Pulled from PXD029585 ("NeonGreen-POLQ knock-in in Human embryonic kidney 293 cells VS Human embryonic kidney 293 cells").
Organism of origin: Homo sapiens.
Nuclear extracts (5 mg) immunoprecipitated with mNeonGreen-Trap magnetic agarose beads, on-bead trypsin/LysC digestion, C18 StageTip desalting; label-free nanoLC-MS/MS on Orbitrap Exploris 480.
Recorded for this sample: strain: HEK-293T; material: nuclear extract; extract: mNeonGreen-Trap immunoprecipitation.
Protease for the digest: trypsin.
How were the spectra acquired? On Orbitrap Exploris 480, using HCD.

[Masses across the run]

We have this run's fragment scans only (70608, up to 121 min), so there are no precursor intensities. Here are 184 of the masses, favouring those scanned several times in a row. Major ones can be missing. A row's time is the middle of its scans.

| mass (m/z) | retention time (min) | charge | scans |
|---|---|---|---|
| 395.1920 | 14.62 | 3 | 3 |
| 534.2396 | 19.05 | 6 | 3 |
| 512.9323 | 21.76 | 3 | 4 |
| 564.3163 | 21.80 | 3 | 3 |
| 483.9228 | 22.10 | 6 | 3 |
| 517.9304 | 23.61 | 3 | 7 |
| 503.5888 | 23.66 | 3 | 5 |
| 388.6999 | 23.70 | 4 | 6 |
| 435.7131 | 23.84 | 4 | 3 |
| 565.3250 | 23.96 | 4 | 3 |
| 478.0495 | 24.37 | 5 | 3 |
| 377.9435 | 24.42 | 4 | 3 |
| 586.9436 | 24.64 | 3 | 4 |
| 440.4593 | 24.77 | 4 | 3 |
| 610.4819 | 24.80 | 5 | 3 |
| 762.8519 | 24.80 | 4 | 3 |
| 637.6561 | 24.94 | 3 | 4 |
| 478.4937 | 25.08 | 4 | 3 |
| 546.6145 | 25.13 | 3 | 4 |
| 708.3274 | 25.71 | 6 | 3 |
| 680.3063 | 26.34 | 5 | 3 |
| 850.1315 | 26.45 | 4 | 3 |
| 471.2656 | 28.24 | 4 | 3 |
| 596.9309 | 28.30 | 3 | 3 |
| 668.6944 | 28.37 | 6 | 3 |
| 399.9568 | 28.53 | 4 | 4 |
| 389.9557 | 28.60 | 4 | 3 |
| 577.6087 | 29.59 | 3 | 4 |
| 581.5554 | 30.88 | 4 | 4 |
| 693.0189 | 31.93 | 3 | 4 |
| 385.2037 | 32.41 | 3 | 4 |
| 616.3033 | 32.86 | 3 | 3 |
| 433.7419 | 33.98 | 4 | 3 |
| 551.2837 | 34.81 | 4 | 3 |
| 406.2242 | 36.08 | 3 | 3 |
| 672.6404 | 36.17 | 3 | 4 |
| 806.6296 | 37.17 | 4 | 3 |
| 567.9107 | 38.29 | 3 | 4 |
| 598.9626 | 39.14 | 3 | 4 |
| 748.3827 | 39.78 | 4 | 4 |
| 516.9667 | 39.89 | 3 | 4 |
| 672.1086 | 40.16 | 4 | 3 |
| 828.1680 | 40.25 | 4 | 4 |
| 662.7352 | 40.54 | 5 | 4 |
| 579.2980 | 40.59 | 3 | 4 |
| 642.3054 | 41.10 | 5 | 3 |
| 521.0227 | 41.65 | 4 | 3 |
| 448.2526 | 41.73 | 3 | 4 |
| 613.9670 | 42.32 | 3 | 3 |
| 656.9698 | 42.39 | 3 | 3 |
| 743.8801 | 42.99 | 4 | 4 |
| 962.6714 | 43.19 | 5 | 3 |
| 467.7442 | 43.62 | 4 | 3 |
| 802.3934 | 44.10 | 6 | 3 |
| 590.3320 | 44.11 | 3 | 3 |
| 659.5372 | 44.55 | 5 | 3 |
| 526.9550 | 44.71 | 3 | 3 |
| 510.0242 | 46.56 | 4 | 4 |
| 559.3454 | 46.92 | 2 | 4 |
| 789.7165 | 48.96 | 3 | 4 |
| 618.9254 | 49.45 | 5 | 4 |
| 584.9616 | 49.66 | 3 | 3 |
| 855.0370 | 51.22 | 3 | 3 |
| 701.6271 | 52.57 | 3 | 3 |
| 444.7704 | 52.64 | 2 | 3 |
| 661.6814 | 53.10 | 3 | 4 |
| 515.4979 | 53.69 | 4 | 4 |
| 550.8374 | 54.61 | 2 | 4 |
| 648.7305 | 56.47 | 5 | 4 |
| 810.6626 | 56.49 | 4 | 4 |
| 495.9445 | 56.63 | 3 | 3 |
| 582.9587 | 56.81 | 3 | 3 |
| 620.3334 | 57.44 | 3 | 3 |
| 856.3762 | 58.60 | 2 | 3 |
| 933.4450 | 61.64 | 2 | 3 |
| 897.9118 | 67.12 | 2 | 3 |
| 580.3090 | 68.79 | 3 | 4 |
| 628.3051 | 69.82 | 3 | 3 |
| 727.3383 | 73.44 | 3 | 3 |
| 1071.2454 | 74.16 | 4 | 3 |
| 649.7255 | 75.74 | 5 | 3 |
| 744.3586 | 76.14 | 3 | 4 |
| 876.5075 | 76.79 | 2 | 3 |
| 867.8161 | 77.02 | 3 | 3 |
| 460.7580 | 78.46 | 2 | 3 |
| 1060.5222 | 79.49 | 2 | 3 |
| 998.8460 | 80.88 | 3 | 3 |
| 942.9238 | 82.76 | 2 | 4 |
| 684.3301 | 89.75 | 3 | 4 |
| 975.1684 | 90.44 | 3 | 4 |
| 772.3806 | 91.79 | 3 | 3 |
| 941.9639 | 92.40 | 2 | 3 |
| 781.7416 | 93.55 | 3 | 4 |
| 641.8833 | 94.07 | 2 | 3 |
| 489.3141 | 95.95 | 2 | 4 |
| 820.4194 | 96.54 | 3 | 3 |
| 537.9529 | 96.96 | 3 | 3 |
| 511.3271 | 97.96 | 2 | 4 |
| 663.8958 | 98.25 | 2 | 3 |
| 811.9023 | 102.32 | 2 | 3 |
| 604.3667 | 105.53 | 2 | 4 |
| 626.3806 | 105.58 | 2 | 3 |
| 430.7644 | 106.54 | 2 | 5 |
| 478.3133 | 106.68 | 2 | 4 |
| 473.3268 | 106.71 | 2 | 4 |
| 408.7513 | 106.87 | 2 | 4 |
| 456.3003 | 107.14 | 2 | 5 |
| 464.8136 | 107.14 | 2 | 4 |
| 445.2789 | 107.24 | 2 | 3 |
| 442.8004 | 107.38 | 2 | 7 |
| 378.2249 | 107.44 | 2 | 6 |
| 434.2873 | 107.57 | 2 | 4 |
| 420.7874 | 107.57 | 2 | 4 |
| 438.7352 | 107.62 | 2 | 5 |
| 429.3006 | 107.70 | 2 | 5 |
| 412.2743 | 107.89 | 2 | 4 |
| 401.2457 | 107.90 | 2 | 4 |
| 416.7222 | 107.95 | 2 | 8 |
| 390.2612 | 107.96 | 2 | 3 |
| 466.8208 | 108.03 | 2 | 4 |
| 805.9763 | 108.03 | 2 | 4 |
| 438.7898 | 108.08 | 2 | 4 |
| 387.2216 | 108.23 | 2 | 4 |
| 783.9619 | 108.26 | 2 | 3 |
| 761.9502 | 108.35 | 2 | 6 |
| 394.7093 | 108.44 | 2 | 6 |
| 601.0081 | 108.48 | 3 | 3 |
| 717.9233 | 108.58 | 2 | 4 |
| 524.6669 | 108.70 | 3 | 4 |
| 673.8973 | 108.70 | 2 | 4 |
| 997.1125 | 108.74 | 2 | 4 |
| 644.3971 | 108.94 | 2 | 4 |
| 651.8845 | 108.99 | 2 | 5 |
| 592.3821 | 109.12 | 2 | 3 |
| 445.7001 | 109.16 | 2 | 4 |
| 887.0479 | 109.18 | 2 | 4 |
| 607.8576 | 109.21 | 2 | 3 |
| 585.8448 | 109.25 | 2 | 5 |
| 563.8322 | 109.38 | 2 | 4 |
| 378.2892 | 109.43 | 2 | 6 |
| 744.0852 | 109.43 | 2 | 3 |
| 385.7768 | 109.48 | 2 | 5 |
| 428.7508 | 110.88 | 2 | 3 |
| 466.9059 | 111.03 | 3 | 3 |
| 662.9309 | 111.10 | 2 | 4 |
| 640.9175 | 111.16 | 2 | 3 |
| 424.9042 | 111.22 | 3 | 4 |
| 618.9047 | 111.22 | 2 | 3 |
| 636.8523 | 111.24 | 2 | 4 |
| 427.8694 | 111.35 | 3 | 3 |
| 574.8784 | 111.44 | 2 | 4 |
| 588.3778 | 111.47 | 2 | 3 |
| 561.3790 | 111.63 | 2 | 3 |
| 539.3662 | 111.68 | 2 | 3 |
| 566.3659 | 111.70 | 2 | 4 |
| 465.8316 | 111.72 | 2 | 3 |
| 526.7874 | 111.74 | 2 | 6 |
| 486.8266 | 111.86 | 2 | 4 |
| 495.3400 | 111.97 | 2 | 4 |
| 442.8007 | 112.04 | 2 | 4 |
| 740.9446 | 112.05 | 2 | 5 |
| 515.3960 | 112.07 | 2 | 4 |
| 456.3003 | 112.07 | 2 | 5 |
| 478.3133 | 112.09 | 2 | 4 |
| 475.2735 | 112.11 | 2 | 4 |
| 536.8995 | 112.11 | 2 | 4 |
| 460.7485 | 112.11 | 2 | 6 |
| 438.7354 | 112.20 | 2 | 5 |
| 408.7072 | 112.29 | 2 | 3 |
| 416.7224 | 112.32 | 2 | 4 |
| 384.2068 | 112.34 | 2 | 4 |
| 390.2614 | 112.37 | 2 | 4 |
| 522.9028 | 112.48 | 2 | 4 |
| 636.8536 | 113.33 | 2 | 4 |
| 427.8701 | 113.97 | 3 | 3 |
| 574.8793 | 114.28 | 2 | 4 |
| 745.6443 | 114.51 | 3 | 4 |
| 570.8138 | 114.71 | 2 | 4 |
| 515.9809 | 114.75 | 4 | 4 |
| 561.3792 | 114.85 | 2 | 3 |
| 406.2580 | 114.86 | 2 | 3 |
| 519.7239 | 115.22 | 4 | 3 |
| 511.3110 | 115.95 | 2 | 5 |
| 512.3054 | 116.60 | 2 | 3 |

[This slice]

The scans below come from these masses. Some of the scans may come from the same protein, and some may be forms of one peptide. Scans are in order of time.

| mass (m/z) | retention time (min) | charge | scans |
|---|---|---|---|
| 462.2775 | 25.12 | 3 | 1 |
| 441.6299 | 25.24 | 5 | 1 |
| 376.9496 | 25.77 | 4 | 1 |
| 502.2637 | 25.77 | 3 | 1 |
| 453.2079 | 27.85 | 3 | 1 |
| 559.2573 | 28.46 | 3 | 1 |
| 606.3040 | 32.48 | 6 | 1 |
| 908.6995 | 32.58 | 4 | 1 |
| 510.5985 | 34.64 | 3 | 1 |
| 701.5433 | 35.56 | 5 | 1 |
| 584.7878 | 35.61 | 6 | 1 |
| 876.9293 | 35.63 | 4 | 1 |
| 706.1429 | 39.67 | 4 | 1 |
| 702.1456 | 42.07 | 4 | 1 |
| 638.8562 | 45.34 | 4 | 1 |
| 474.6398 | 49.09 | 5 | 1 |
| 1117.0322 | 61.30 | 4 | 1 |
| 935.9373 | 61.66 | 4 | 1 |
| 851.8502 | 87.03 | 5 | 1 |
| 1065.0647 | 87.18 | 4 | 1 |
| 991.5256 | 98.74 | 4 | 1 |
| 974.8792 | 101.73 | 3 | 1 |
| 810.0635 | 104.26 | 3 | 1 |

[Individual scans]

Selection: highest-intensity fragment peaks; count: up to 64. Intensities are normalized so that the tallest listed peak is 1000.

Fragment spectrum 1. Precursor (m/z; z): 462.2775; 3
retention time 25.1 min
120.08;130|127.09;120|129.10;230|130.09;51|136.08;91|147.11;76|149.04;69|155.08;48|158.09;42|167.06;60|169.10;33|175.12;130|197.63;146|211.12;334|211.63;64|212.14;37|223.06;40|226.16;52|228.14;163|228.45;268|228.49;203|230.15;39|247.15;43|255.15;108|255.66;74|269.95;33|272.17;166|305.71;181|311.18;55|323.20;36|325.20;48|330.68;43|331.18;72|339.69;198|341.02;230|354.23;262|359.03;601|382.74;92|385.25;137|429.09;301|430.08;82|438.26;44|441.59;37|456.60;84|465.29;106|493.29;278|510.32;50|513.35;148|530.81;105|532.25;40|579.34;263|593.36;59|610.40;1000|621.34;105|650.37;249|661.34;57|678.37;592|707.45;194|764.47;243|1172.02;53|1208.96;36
Annotation: 610.40 y5, 678.37 b7, 211.12 b2-NH3, 493.29 b5, 579.34 y11²⁺, 354.23 y6²⁺, 650.37 a7, 764.47 y7, 339.69 b7²⁺, 707.45 y6, 305.71 y5²⁺, 272.17 y2, 228.14 b2, 513.35 y4, 385.25 y3, 175.12 y1, 127.09 GP-CO internal, 255.15 y2-NH3, 465.29 a5, 621.34 b6, 530.81 y10²⁺, 382.74 y7²⁺, 456.60 precursor-NH3³⁺, 331.18 b7-NH3²⁺, 211.63 b4²⁺, 661.34 b7-NH3, 311.18 b6²⁺, 226.16 PK internal, 325.20 b3, 155.08 GP internal, 438.26 y8-NH3²⁺, 330.68 b7-H2O²⁺, 247.15 b5²⁺, 158.09 y1-NH3, 323.20 PPK internal, 169.10 PA internal
Proposed sequence: ARPPAQGPPKIPR
Reliability: almost certain

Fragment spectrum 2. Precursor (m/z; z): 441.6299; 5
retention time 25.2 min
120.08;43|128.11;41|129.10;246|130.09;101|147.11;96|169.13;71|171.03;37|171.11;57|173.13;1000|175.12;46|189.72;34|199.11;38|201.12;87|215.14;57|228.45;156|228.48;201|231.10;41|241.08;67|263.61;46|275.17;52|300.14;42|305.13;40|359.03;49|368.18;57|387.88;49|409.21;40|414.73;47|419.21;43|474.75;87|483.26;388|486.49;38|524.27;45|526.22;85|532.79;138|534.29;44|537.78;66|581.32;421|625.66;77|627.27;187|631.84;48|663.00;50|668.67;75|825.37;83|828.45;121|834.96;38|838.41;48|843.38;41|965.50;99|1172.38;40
Annotation: 173.13 a2, 581.32 y10²⁺, 483.26 y8²⁺, 129.10 y1-H2O, 532.79 y9²⁺, 828.45 y7, 130.09 y1-NH3, 965.50 y8, 147.11 y1, 201.12 b2, 474.75 y8-NH3²⁺, 625.66 y16³⁺, 668.67 y17³⁺, 171.11 TP-CO internal, 275.17 y3, 663.00 b17³⁺, 387.88 y10³⁺, 631.84 y11²⁺, 414.73 y7²⁺, 524.27 y9-NH3²⁺, 199.11 TP internal
Proposed sequence: SLEEERTPTPVHYRPHGAK
Reliability: almost certain

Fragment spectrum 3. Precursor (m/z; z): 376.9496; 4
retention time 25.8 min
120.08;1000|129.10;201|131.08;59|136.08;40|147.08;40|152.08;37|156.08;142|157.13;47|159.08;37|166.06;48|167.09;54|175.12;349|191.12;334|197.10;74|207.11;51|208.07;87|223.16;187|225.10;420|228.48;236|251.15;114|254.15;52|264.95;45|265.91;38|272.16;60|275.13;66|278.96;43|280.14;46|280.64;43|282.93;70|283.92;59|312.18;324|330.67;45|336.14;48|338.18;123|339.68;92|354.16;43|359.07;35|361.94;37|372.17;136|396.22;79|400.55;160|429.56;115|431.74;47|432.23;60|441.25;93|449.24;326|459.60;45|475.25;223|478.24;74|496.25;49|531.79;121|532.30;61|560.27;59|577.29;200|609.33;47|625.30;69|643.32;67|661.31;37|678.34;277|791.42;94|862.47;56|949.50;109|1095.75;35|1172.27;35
Annotation: 120.08 F immonium, 225.10 SH internal, 175.12 y1, 191.12 a2, 449.24 y3, 312.18 y2, 678.34 y5, 475.25 y8²⁺, 577.29 y4, 223.16 HI-CO internal, 400.55 y10³⁺, 372.17 FSH internal, 338.18 SHI internal, 531.79 y9²⁺, 429.56 y11³⁺, 251.15 HI internal, 949.50 y8, 791.42 y6, 339.68 y5²⁺, 396.22 y6²⁺, 197.10 SH-CO internal, 625.30 b6-H2O, 643.32 b6, 275.13 HH internal, 560.27 y4-NH3, 131.08 SA-CO internal, 862.47 y7, 431.74 y7²⁺, 330.67 y5-H2O²⁺, 354.16 FSH-H2O internal, 280.64 y4-NH3²⁺, 159.08 SA internal, 661.31 y5-NH3
Proposed sequence: AFSHISALTQHHR
Reliability: almost certain

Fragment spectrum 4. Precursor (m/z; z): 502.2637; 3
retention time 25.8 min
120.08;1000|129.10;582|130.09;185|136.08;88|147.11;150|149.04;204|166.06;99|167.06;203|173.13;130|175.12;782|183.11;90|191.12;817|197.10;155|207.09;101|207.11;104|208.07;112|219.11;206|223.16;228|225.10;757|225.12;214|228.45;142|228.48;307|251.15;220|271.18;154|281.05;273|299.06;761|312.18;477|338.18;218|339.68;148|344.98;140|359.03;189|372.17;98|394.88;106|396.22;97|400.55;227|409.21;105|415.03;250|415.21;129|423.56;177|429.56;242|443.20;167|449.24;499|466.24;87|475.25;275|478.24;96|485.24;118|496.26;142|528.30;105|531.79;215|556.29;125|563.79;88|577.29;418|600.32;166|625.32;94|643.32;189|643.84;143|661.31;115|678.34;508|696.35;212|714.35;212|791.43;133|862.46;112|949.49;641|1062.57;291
Same neutral mass as scan 3, at another charge and at about the same time. Shared peaks include that scan's y6, y6²⁺, y7, y8, y8²⁺, y9²⁺, y10³⁺ and y11³⁺.
Annotation: 120.08 F immonium, 191.12 a2, 175.12 y1, 225.10 SH internal, 949.49 y8, 678.34 y5, 449.24 y3, 312.18 y2, 577.29 y4, 1062.57 y9, 475.25 y8²⁺, 429.56 y11³⁺, 223.16 HI-CO internal, 400.55 y10³⁺, 251.15 HI internal, 338.18 SHI internal, 531.79 y9²⁺, 225.12 y3²⁺, 696.35 b7-H2O, 714.35 b7, 219.11 b2, 643.32 b6, 443.20 b4, 600.32 y10²⁺, 197.10 SH-CO internal, 339.68 y5²⁺, 643.84 y11²⁺, 496.26 precursor-H2O³⁺, 791.43 y6, 415.21 a4, 556.29 b5, 661.31 y5-NH3, 862.46 y7, 528.30 a5, 207.09 SH-H2O internal, 372.17 FSH internal, 396.22 y6²⁺, 625.32 b6-H2O, 466.24 y8-H2O²⁺
Proposed sequence: AFSHISALTQHHR
Reliability: almost certain

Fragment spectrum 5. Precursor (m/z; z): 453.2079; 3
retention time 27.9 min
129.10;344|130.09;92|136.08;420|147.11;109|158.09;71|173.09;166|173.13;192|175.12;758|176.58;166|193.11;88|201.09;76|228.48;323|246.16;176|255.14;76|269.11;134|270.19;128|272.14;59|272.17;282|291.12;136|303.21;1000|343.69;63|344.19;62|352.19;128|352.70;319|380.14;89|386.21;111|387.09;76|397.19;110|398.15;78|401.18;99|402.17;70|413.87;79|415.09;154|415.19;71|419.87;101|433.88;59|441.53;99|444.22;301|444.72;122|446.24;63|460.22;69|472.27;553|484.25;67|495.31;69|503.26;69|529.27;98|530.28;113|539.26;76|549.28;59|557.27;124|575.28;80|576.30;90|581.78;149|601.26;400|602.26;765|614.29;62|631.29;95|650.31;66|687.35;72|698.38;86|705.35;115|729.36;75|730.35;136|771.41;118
Annotation: 175.12 y1, 136.08 Y immonium, 272.17 y2, 705.35 b6, 576.30 b5, 255.14 y2-NH3, 687.35 b6-H2O, 158.09 y1-NH3
Proposed sequence: LFESVECYDPR
Reliability: highly likely

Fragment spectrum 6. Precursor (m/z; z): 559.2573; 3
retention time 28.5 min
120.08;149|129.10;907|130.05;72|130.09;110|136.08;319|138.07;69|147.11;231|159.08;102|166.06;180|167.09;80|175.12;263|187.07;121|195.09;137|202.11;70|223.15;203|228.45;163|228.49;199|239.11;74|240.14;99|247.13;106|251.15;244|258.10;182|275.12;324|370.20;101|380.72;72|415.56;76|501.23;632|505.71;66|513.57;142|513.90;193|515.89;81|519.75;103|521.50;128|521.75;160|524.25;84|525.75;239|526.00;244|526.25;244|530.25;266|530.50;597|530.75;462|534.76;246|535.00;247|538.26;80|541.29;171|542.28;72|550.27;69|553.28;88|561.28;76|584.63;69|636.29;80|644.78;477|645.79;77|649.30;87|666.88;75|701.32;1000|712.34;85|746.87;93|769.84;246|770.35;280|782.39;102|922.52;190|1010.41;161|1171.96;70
Annotation: 129.10 y1-H2O, 136.08 Y immonium, 251.15 b2, 147.11 y1, 223.15 a2, 1010.41 y9, 130.09 y1-NH3, 538.26 b5, 505.71 y9²⁺
Proposed sequence: IHTGEKPYPCNECGK
Reliability: highly likely

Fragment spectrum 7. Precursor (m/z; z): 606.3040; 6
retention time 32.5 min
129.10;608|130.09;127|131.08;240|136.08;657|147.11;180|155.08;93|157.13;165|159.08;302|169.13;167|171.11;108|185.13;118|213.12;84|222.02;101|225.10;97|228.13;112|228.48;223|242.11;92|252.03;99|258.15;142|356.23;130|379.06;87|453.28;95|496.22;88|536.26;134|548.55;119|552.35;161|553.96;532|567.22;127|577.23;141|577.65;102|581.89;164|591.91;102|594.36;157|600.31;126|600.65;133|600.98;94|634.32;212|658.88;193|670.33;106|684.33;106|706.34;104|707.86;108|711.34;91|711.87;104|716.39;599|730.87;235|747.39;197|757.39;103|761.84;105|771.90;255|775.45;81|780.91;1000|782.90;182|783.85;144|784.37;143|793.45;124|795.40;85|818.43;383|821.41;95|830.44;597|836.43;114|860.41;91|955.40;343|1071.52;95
Annotation: 136.08 Y immonium, 129.10 y1-H2O, 634.32 y12²⁺, 147.11 y1, 552.35 b5, 258.15 y2-NH3, 536.26 y10²⁺, 356.23 b3, 130.09 y1-NH3, 793.45 b8, 1071.52 y10, 453.28 b4, 821.41 b23³⁺, 860.41 y24³⁺, 775.45 b8-H2O
Proposed sequence: KLNPVPGSYPTQSCHPHLSPSHPVSQTQHASGQK isolated at M+1
Reliability: highly likely

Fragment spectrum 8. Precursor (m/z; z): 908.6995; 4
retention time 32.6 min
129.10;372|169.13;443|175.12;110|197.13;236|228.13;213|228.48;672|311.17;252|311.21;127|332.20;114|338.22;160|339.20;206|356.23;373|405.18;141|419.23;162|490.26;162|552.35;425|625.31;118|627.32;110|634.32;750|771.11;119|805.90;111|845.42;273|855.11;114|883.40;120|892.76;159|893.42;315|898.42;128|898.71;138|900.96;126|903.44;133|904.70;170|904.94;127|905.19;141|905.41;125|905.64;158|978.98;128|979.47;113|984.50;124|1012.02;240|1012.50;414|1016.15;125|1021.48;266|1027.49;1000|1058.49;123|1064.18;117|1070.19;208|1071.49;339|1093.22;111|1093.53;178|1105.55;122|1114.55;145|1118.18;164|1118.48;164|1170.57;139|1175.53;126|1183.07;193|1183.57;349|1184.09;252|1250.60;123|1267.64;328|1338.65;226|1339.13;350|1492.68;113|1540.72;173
Annotation: 1027.49 y29³⁺, 634.32 y12²⁺, 169.13 PV-CO internal, 552.35 b5, 356.23 b3, 129.10 y1-H2O, 1183.57 b22²⁺ 13C, 1267.64 y12, 845.42 b16-NH3²⁺, 311.17 NPV internal, 1012.02 y19²⁺, 197.13 PV internal, 1338.65 y25²⁺, 228.13 LN internal, 339.20 b3-NH3, 1183.07 b22²⁺, 1540.72 y29²⁺, 419.23 y4, 490.26 y5, 338.22 b3-H2O, 892.76 y25³⁺, 1114.55 b21²⁺, 405.18 PGSY internal, 1170.57 y11, 978.98 b18²⁺, 984.50 y9, 1250.60 y12-NH3, 1105.55 b21-H2O²⁺, 625.31 y12-H2O²⁺, 332.20 y3, 627.32 y6
Proposed sequence: KLNPVPGSYPTQSCHPHLSPSHPVSQTQHASGQK
Reliability: highly likely

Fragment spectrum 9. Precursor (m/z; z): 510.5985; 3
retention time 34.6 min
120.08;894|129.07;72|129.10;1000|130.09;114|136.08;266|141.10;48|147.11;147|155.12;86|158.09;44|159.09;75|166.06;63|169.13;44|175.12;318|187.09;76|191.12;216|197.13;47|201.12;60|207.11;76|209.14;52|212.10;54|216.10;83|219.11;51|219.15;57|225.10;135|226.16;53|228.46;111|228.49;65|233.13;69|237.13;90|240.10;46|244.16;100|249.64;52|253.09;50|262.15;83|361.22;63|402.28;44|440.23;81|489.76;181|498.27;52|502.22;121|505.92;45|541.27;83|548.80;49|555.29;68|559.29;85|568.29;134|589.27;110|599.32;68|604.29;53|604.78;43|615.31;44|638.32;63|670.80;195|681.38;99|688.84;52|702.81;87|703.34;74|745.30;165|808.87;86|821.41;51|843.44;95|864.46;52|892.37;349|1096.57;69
Annotation: 120.08 F immonium, 175.12 y1, 191.12 a2, 568.29 y4, 681.38 y5, 440.23 y3, 1096.57 y9, 219.11 b2, 548.80 y9²⁺, 158.09 y1-NH3
Proposed sequence: AFSQSTNLIQHQR
Reliability: almost certain

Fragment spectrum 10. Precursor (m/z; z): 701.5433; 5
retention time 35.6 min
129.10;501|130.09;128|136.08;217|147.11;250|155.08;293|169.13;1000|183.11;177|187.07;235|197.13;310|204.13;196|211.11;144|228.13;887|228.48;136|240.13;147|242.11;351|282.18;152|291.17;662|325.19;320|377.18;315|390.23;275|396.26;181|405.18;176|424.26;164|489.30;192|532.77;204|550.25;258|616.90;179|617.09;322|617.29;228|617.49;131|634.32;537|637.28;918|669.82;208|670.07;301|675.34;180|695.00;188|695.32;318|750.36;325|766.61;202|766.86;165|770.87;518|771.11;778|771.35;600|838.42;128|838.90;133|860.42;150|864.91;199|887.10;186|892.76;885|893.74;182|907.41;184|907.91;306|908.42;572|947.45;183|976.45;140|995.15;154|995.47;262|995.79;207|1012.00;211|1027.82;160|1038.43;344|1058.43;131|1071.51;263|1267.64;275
Relative to scan 8, the neutral mass is about 128.09 Da lighter. The peaks in common include that scan's y12, y12²⁺, y19²⁺ and y25³⁺. Moved by the same mass: that scan's b3 to 228.13 (b2 here), b5 to 424.26 (b4 here).
Annotation: 228.13 b2, 892.76 y25³⁺, 634.32 y12²⁺, 129.10 y1-H2O, 242.11 PGS internal, 325.19 b3, 1267.64 y12, 1071.51 y10, 147.11 y1, 136.08 Y immonium, 1012.00 y19²⁺, 396.26 a4, 405.18 PGSY internal, 424.26 b4, 860.42 y24³⁺, 211.11 b2-NH3, 130.09 y1-NH3, 838.42 y16²⁺
Proposed sequence: LNPVPGSYPTQSCHPHLSPSHPVSQTQHASGQK
Reliability: highly likely

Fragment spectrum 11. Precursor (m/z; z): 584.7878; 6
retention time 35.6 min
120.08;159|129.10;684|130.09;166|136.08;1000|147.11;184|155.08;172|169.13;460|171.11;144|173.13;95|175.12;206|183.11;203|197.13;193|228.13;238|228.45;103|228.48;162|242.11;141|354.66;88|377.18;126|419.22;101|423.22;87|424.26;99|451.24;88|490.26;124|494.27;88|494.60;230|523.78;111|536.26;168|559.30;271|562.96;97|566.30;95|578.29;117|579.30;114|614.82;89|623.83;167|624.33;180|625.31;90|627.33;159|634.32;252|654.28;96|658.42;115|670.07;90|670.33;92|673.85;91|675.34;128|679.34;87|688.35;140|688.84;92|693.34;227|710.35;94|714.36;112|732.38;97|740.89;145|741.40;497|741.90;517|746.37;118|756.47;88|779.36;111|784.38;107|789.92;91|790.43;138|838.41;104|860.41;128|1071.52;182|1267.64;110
Same neutral mass as scan 10, in a different charge state and at about the same time. Shared peaks include scan 10's b2, b4, y1, y10, y12, y12²⁺, y16²⁺ and y24³⁺.
Annotation: 136.08 Y immonium, 129.10 y1-H2O, 634.32 y12²⁺, 228.13 b2, 147.11 y1, 1071.52 y10, 536.26 y10²⁺, 130.09 y1-NH3, 627.33 y6, 242.11 PGS internal, 860.41 y24³⁺, 490.26 y5, 746.37 y14²⁺, 1267.64 y12, 838.41 y16²⁺, 419.22 y4, 424.26 b4, 625.31 y12-H2O²⁺, 423.22 y12³⁺
Proposed sequence: LNPVPGSYPTQSCHPHLSPSHPVSQTQHASGQK
Reliability: highly likely

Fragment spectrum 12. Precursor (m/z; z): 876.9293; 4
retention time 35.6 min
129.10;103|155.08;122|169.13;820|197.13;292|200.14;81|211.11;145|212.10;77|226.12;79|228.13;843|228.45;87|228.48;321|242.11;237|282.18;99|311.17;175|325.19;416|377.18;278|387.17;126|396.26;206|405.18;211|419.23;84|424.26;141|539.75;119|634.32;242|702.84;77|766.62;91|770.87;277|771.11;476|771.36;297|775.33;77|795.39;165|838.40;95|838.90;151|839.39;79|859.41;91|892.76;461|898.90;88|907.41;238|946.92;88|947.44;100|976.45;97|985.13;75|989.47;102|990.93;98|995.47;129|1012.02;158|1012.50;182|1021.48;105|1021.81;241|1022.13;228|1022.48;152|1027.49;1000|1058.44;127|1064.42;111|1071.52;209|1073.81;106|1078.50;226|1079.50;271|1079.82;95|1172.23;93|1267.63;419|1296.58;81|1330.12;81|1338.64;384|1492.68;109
Annotation: 1027.49 y29³⁺, 228.13 b2, 892.76 y25³⁺, 1267.63 y12, 325.19 b3, 1338.64 y25²⁺, 634.32 y12²⁺, 242.11 PGS internal, 405.18 PGSY internal, 1071.52 y10, 396.26 a4, 311.17 NPV internal, 1012.02 y19²⁺, 838.90 y16²⁺ 13C, 211.11 b2-NH3, 424.26 b4, 129.10 y1-H2O, 838.40 y16²⁺, 419.23 y4, 200.14 a2, 1330.12 y25-NH3²⁺, 839.39 y8-NH3, 702.84 y13²⁺
Proposed sequence: LNPVPGSYPTQSCHPHLSPSHPVSQTQHASGQK isolated at M+1
Reliability: highly likely

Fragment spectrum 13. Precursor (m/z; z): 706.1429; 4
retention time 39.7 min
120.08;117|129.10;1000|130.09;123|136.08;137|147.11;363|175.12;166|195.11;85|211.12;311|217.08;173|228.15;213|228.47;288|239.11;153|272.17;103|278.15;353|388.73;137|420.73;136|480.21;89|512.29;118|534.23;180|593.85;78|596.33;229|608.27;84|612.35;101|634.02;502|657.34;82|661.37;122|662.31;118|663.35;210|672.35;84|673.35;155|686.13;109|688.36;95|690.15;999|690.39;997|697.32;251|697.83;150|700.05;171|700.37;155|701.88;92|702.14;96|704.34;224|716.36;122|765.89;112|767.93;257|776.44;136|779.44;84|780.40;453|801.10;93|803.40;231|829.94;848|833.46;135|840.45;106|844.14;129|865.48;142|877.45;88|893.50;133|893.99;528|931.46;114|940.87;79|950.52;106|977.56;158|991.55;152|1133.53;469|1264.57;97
Annotation: 690.15 precursor-CH4SO⁴⁺, 690.39 precursor-CH4SO⁴⁺ 13C, 211.12 b2-NH3, 767.93 b14²⁺, 228.15 b2, 175.12 y1, 991.55 b19²⁺, 865.48 y24³⁺, 388.73 y7-CH4SO²⁺, 420.73 y7²⁺, 893.50 b17²⁺, 661.37 b19³⁺, 512.29 b14³⁺, 840.45 y7, 272.17 y2, 701.88 precursor-NH3⁴⁺, 593.85 b11²⁺
Proposed sequence: ARPPPPSTLLRPHNPPGPVPM[Oxidation]APRPR
Reliability: highly likely

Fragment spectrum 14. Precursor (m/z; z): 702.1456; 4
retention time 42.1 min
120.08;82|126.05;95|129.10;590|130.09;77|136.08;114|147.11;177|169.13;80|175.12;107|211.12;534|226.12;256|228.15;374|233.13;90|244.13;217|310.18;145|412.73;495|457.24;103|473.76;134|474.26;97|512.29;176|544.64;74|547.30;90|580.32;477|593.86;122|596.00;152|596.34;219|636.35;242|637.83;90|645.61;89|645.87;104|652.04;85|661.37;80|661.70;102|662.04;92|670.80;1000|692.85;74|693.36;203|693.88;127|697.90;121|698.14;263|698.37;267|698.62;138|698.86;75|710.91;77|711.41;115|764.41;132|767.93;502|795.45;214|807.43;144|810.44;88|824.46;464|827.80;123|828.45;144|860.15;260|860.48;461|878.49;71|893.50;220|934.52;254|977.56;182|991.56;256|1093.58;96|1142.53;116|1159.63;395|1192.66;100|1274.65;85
Relative to scan 13, the neutral mass is about 15.99 Da lighter. The peaks in common include scan 13's b2, b11²⁺, b14²⁺, b14³⁺, b17²⁺, b19²⁺, b19³⁺ and y1. Moved by the same mass, divided by the ion's charge: scan 13's y7 to 824.46, y7²⁺ to 412.73, y24³⁺ to 860.15.
Annotation: 211.12 b2-NH3, 767.93 b14²⁺, 412.73 y7²⁺, 824.46 y7, 860.48 y24³⁺ 13C, 228.15 b2, 860.15 y24³⁺, 991.56 b19²⁺, 636.35 y12²⁺, 893.50 b17²⁺, 795.45 y22³⁺, 512.29 b14³⁺, 596.00 b17³⁺, 807.43 y7-NH3, 827.80 y23³⁺, 593.86 b11²⁺, 711.41 b13²⁺ 13C, 175.12 y1, 1192.66 y22²⁺, 810.44 y15²⁺, 661.37 b19³⁺, 710.91 b13²⁺, 544.64 b15³⁺
Proposed sequence: ARPPPPSTLLRPHNPPGPVPMAPRPR
Reliability: highly likely
Further peaks fit a co-eluting peptide: KDPQGLGLHFYK (2+, m/z 701.88): 147.11 y1, 244.13 b2, 310.18 y2, 457.24 y3, 764.41 y6, 934.52 y8, 1093.58 b10, 1159.63 y10, 1274.65 y11

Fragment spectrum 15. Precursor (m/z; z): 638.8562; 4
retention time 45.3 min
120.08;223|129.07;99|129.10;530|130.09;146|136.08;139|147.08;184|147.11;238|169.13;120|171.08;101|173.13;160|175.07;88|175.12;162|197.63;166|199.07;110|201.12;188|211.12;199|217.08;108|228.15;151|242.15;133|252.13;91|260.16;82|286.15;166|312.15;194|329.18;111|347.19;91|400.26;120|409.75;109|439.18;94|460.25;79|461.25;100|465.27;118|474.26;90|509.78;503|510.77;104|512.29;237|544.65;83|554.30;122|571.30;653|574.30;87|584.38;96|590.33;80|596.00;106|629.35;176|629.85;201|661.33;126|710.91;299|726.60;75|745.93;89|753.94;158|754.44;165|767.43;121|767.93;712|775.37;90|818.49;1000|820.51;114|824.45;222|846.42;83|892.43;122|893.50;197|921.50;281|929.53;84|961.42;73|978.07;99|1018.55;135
Compared with scan 14, this peptide measures about 253.16 Da lighter. The peaks in common include that scan's b2, b13²⁺, b14²⁺, b14³⁺, b15³⁺, b17²⁺, b17³⁺ and y1. Shifted by that mass, divided by the ion's charge: that scan's y7 to 571.30 (y5 here), y7²⁺ to 286.15 (y5²⁺ here), y12²⁺ to 509.78 (y10²⁺ here).
Annotation: 767.93 b14²⁺, 571.30 y5, 509.78 y10²⁺, 710.91 b13²⁺, 921.50 y9, 512.29 b14³⁺, 824.45 y8, 211.12 b2-NH3, 893.50 b17²⁺, 286.15 y5²⁺, 175.12 y1, 228.15 b2, 1018.55 y10, 767.43 y7, 596.00 b17³⁺, 461.25 y9²⁺, 252.13 PPG internal, 544.65 b15³⁺, 260.16 b5²⁺
Proposed sequence: ARPPPPSTLLRPHNPPGPVPMAPR
Reliability: highly likely

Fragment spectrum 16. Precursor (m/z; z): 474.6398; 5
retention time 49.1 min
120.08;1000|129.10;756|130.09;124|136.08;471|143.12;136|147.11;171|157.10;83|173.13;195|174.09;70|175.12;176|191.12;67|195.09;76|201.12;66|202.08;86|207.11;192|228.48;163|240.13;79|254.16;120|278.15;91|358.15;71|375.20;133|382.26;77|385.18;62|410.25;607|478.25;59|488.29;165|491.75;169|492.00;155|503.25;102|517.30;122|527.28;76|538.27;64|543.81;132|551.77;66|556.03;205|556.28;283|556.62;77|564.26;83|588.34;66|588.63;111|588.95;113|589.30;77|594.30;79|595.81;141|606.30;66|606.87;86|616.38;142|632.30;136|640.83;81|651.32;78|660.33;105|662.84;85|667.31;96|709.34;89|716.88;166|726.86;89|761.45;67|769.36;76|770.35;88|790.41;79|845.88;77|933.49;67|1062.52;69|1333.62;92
Annotation: 120.08 F immonium, 129.10 y1-H2O, 410.25 b4, 136.08 Y immonium, 147.11 y1, 130.09 y1-NH3, 254.16 b2, 667.31 y11²⁺, 1333.62 y11, 278.15 y2, 770.35 y6, 564.26 y14³⁺, 382.26 a4, 845.88 y14²⁺, 358.15 YGH internal
Proposed sequence: RPVGIGVYGHPSHLESEFEMK
Reliability: highly likely

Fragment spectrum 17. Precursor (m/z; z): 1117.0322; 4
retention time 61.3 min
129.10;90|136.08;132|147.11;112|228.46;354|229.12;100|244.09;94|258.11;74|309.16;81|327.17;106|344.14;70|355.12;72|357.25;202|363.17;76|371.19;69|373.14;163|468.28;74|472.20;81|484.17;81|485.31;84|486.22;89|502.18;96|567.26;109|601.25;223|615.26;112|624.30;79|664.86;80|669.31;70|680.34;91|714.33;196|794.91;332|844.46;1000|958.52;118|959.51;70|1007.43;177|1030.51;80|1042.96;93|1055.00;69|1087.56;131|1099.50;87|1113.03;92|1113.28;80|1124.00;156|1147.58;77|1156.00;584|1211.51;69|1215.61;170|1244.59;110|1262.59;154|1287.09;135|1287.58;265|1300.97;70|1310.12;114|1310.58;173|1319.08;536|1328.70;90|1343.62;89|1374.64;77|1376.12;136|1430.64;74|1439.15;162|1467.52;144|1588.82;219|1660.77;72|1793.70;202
Annotation: 794.91 y14²⁺, 1588.82 y14, 357.25 y3, 1215.61 y11, 1439.15 b25²⁺, 1262.59 y33³⁺, 136.08 Y immonium, 1087.56 y10, 958.52 y9, 1310.12 b23²⁺, 147.11 y1, 1244.59 b22²⁺, 567.26 b5, 680.34 b6, 129.10 y1-H2O, 1328.70 y12, 485.31 y5, 664.86 y12²⁺, 1374.64 b24²⁺, 363.17 b3, 258.11 EGA internal, 1430.64 b25-NH3²⁺, 468.28 y5-NH3, 371.19 LQE internal
Proposed sequence: YAQGFLPEKLPQQDHTTTTDSEMEEPYLQESKEEGAPLK
Reliability: highly likely

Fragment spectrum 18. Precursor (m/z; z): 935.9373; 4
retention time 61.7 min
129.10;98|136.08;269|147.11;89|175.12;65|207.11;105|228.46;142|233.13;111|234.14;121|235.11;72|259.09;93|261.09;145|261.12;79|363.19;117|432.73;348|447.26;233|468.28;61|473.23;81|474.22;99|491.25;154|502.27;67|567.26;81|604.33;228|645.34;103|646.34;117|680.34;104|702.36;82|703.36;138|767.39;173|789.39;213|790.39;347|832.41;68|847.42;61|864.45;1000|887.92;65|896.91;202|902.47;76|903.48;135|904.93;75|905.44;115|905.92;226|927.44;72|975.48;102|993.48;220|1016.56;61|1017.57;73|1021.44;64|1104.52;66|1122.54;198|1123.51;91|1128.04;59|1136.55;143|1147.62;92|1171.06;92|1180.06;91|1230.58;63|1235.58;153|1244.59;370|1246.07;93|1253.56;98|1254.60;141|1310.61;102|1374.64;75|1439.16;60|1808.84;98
Against scan 17, the neutral mass is about 724.38 Da lighter. Recurring here: scan 17's b5, b6, b22²⁺, b24²⁺, b25²⁺ and y1. Moved by the same mass, divided by the ion's charge: scan 17's y9 to 234.14 (y2 here), y10 to 363.19 (y3 here), y12 to 604.33 (y5 here), y14 to 864.45 (y7 here), y14²⁺ to 432.73 (y7²⁺ here).
Annotation: 864.45 y7, 1244.59 b22²⁺, 432.73 y7²⁺, 136.08 Y immonium, 604.33 y5, 993.48 y8, 1122.54 y9, 767.39 y6, 491.25 y4, 261.09 EM internal, 1136.55 b20²⁺, 234.14 y2, 363.19 y3, 233.13 PY-CO internal, 207.11 a2, 680.34 b6, 975.48 y8-H2O, 474.22 y4-NH3, 129.10 y1-H2O, 1253.56 y10, 259.09 EE internal, 1147.62 b10, 1171.06 b21-H2O²⁺, 1180.06 b21²⁺, 147.11 y1, 567.26 b5, 473.23 y4-H2O, 261.12 PY internal, 1374.64 b24²⁺, 235.11 b2, 502.27 PYLQ internal, 1104.52 y9-H2O, 468.28 LPEK internal, 847.42 y7-NH3, 1439.16 b25²⁺, 1128.04 b20-NH3²⁺
Proposed sequence: YAQGFLPEKLPQQDHTTTTDSEMEEPYLQESK
Reliability: almost certain

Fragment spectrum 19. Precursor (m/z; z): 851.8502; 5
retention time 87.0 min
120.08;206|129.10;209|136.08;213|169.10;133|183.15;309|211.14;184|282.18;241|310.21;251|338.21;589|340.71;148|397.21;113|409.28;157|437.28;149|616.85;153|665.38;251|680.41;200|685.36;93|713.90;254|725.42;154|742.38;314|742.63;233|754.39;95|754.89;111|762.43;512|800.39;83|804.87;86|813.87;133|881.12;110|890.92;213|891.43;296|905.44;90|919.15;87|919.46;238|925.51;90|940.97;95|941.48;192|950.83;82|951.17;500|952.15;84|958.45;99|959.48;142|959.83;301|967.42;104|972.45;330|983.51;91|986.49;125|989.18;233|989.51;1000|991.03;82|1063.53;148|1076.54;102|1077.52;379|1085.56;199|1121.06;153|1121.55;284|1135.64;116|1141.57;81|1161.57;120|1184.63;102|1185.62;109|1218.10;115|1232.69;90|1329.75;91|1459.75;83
Annotation: 762.43 y15²⁺, 1077.52 b18²⁺, 972.45 b16²⁺, 891.43 b15²⁺ 13C, 713.90 y14²⁺, 665.38 y13²⁺, 282.18 LPA internal, 136.08 Y immonium, 890.92 b15²⁺, 120.08 F immonium, 680.41 y6, 616.85 y12²⁺, 340.71 y6²⁺, 813.87 b13²⁺, 1161.57 b20²⁺, 1135.64 y11, 1218.10 b21²⁺, 1329.75 y13, 925.51 y9, 1232.69 y12, 905.44 b7, 804.87 b13-H2O²⁺
Proposed sequence: HRLTHMEPQDFSFPGYPLPALIPSPPPPPLGTSPPLTPR
Reliability: highly likely

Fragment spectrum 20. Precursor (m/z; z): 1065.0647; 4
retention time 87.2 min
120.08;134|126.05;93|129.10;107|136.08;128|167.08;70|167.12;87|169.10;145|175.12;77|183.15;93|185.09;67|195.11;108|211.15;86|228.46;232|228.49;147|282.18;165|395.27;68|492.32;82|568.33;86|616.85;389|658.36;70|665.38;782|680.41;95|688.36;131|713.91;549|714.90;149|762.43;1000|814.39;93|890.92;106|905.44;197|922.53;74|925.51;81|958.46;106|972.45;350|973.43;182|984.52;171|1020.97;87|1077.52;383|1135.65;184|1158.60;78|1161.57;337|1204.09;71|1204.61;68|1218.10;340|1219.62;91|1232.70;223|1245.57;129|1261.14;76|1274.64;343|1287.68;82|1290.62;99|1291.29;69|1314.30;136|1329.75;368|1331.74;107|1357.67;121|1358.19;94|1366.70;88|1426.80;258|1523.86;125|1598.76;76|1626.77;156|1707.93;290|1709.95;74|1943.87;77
Annotation: 762.43 y15²⁺, 665.38 y13²⁺, 713.91 y14²⁺, 616.85 y12²⁺, 1077.52 b18²⁺, 1329.75 y13, 972.45 b16²⁺, 1274.64 b22²⁺, 1218.10 b21²⁺, 1161.57 b20²⁺, 1707.93 y17, 1426.80 y14, 1232.70 y12, 905.44 b7, 1135.65 y11, 282.18 LPA internal, 1626.77 b13, 169.10 PA internal, 120.08 F immonium, 1245.57 b10, 136.08 Y immonium, 1523.86 y15, 1357.67 b24-H2O²⁺, 195.11 PP internal, 890.92 b15²⁺, 680.41 y6, 1358.19 b24-NH3²⁺, 183.15 PL-CO internal, 1366.70 b24²⁺, 167.12 PP-CO internal, 1020.97 b17²⁺, 568.33 y11²⁺, 211.15 PL internal, 492.32 PLPAL internal, 925.51 y9, 175.12 y1, 1943.87 b16, 1598.76 a13, 167.08 PS-H2O internal, 395.27 LPAL internal, 185.09 PS internal
Proposed sequence: HRLTHMEPQDFSFPGYPLPALIPSPPPPPLGTSPPLTPR isolated at M+2
Reliability: highly likely

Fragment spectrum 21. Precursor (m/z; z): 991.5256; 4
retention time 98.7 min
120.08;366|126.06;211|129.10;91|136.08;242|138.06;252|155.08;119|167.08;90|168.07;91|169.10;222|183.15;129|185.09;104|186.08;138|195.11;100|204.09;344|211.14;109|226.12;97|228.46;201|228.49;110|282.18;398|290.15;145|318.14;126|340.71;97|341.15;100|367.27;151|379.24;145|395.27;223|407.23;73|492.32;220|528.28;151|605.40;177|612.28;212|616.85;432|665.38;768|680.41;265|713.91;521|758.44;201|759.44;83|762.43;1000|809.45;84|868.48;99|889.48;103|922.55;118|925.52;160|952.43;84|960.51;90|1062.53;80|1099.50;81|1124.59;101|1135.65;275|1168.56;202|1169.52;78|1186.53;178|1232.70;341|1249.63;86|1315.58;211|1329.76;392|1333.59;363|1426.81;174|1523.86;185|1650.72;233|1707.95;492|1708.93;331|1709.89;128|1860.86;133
Annotation: 762.43 y15²⁺, 665.38 y13²⁺, 713.91 y14²⁺, 1707.95 y17, 616.85 y12²⁺, 282.18 LPA internal, 1329.76 y13, 120.08 F immonium, 1333.59 b11, 1232.70 y12, 1135.65 y11, 680.41 y6, 136.08 Y immonium, 1650.72 b14, 395.27 LPAL internal, 169.10 PA internal, 492.32 PLPAL internal, 612.28 b5, 1315.58 b11-H2O, 1523.86 y15, 1186.53 b10, 605.40 PLPALI internal, 1426.81 y14, 925.52 y9, 528.28 PGYPL internal, 1860.86 b16, 183.15 PL-CO internal, 318.14 PGY internal, 155.08 PG internal, 211.14 PL internal, 185.09 PS internal, 195.11 PP internal, 341.15 PQD internal, 868.48 y8, 226.12 PQ internal, 340.71 y6²⁺, 167.08 PS-H2O internal, 952.43 b8, 1099.50 b9, 1062.53 b19-H2O²⁺
Proposed sequence: LTHMEPQDFSFPGYPLPALIPSPPPPPLGTSPPLTPR isolated at M+1
Reliability: highly likely

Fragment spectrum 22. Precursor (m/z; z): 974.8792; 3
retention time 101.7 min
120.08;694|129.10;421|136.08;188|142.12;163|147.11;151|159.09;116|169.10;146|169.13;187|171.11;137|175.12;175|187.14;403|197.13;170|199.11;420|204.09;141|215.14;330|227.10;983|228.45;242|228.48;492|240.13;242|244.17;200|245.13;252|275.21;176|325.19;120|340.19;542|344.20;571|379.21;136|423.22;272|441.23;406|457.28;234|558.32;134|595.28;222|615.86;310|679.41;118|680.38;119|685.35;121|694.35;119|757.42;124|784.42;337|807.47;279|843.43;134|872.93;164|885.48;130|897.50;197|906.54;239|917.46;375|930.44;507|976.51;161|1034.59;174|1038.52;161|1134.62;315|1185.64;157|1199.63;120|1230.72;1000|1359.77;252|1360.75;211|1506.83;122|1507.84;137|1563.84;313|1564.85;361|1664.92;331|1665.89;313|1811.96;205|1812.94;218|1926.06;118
Annotation: 1230.72 y10, 120.08 F immonium, 344.20 PFV internal, 340.19 PEL internal, 129.10 y1-H2O, 441.23 b4, 187.14 a2, 1564.85 b14 13C, 1664.92 y14, 215.14 b2, 1134.62 y19²⁺, 1563.84 b14, 615.86 y10²⁺, 807.47 y6, 423.22 b4-H2O, 906.54 y7, 457.28 PFVL internal, 1811.96 y15, 136.08 Y immonium, 275.21 y2, 1034.59 y8, 197.13 b2-H2O, 147.11 y1, 1507.84 y12 13C, 1506.83 y12, 685.35 PELTPF internal, 325.19 PVQ internal, 680.38 y11²⁺, 679.41 y5
Proposed sequence: LTPELTPFVLFTGFEPVQVQQYIKK
Reliability: highly likely

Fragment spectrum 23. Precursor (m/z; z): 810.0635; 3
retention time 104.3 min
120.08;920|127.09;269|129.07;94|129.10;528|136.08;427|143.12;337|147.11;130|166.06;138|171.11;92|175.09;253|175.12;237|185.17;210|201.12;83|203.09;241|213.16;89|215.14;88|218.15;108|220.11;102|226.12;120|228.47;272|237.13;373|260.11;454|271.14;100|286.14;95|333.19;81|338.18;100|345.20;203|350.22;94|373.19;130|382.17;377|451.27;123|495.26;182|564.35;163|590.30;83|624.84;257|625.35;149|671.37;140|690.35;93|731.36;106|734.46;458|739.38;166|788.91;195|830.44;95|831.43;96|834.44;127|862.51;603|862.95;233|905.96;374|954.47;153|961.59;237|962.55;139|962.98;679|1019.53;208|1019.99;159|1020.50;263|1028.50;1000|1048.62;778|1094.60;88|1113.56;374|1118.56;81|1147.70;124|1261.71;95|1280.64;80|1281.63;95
Annotation: 1028.50 y18²⁺, 120.08 F immonium, 962.98 y17²⁺, 260.11 b3, 905.96 y16²⁺, 1113.56 y20²⁺, 1020.50 y18-NH3²⁺ 13C, 624.84 y11²⁺, 175.09 a2, 203.09 b2, 175.12 y1, 345.20 a4, 788.91 y14²⁺, 739.38 y13²⁺, 1019.99 y18-NH3²⁺, 954.47 y17-NH3²⁺, 373.19 b4, 333.19 y3, 1118.56 y10-NH3
Proposed sequence: AMGIMNSFVNDIFERIAGEASR
Reliability: highly likely
Further peaks fit a co-eluting peptide: SDGIKGLYQGFNVSVQGIIIYR (3+, m/z 809.78): 338.18 y2, 451.27 y3, 564.35 y4, 671.37 b7, 734.46 y6, 961.59 y8, 1048.62 y9, 1280.64 b12

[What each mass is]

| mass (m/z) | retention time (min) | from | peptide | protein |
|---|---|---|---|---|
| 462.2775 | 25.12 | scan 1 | ARPPAQGPPKIPR | ZNF48 |
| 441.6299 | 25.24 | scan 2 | SLEEERTPTPVHYRPHGAK | MRPL28 |
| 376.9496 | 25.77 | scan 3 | AFSHISALTQHHR | ZNF883 |
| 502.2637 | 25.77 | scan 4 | AFSHISALTQHHR | ZNF883 |
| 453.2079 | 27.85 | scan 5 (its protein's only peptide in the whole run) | LFESVECYDPR | GAN (rests on one peptide) |
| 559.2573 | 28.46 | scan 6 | IHTGEKPYPCNECGK | ZNF883 |
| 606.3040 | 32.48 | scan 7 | KLNPVPGSYPTQSCHPHLSPSHPVSQTQHASGQK isolated at M+1 | RHBDD2 |
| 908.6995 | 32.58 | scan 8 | KLNPVPGSYPTQSCHPHLSPSHPVSQTQHASGQK | RHBDD2 |
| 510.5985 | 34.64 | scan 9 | AFSQSTNLIQHQR | ZNF883 |
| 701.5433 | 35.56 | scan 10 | LNPVPGSYPTQSCHPHLSPSHPVSQTQHASGQK | RHBDD2 |
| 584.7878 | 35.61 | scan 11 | LNPVPGSYPTQSCHPHLSPSHPVSQTQHASGQK | RHBDD2 |
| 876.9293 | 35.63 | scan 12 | LNPVPGSYPTQSCHPHLSPSHPVSQTQHASGQK isolated at M+1 | RHBDD2 |
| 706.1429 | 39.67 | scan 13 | ARPPPPSTLLRPHNPPGPVPM[Oxidation]APRPR | ZNF48 |
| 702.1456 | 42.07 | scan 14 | ARPPPPSTLLRPHNPPGPVPMAPRPR | ZNF48 |
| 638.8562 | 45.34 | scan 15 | ARPPPPSTLLRPHNPPGPVPMAPR | ZNF48 |
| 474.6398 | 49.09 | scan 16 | RPVGIGVYGHPSHLESEFEMK | C6orf120 |
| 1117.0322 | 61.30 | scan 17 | YAQGFLPEKLPQQDHTTTTDSEMEEPYLQESKEEGAPLK | PHC2 |
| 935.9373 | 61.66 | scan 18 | YAQGFLPEKLPQQDHTTTTDSEMEEPYLQESK | PHC2 |
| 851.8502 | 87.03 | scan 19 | HRLTHMEPQDFSFPGYPLPALIPSPPPPPLGTSPPLTPR | ZNF48 |
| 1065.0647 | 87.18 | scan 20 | HRLTHMEPQDFSFPGYPLPALIPSPPPPPLGTSPPLTPR isolated at M+2 | ZNF48 |
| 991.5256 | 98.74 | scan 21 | LTHMEPQDFSFPGYPLPALIPSPPPPPLGTSPPLTPR isolated at M+1 | ZNF48 |
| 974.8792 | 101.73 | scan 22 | LTPELTPFVLFTGFEPVQVQQYIKK | PAXIP1 |
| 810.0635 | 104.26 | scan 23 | AMGIMNSFVNDIFERIAGEASR | H2BC5 (or a close relative) |

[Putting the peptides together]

- Scans 1, 13, 14, 15, 19, 20 and 21: 5 peptides of Zinc finger protein 48 (ZNF48, Q96MX3). These scans cover residues 170-182, 377-415 and 506-531 of its 618 residues.
- Scans 3, 4, 6 and 9: 3 peptides of Zinc finger protein 883 (ZNF883, P0CG24). These scans cover residues 77-89 and 118-145 of its 379 residues.
- Scans 7, 8, 10, 11 and 12: 2 peptides of Rhomboid domain-containing protein 2 (RHBDD2, Q6NTF9). These scans cover residues 246-279 of its 364 residues.
- Scans 17 and 18: 2 peptides of Polyhomeotic-like protein 2 (PHC2, Q8IXK0). These scans cover residues 601-639 of its 858 residues.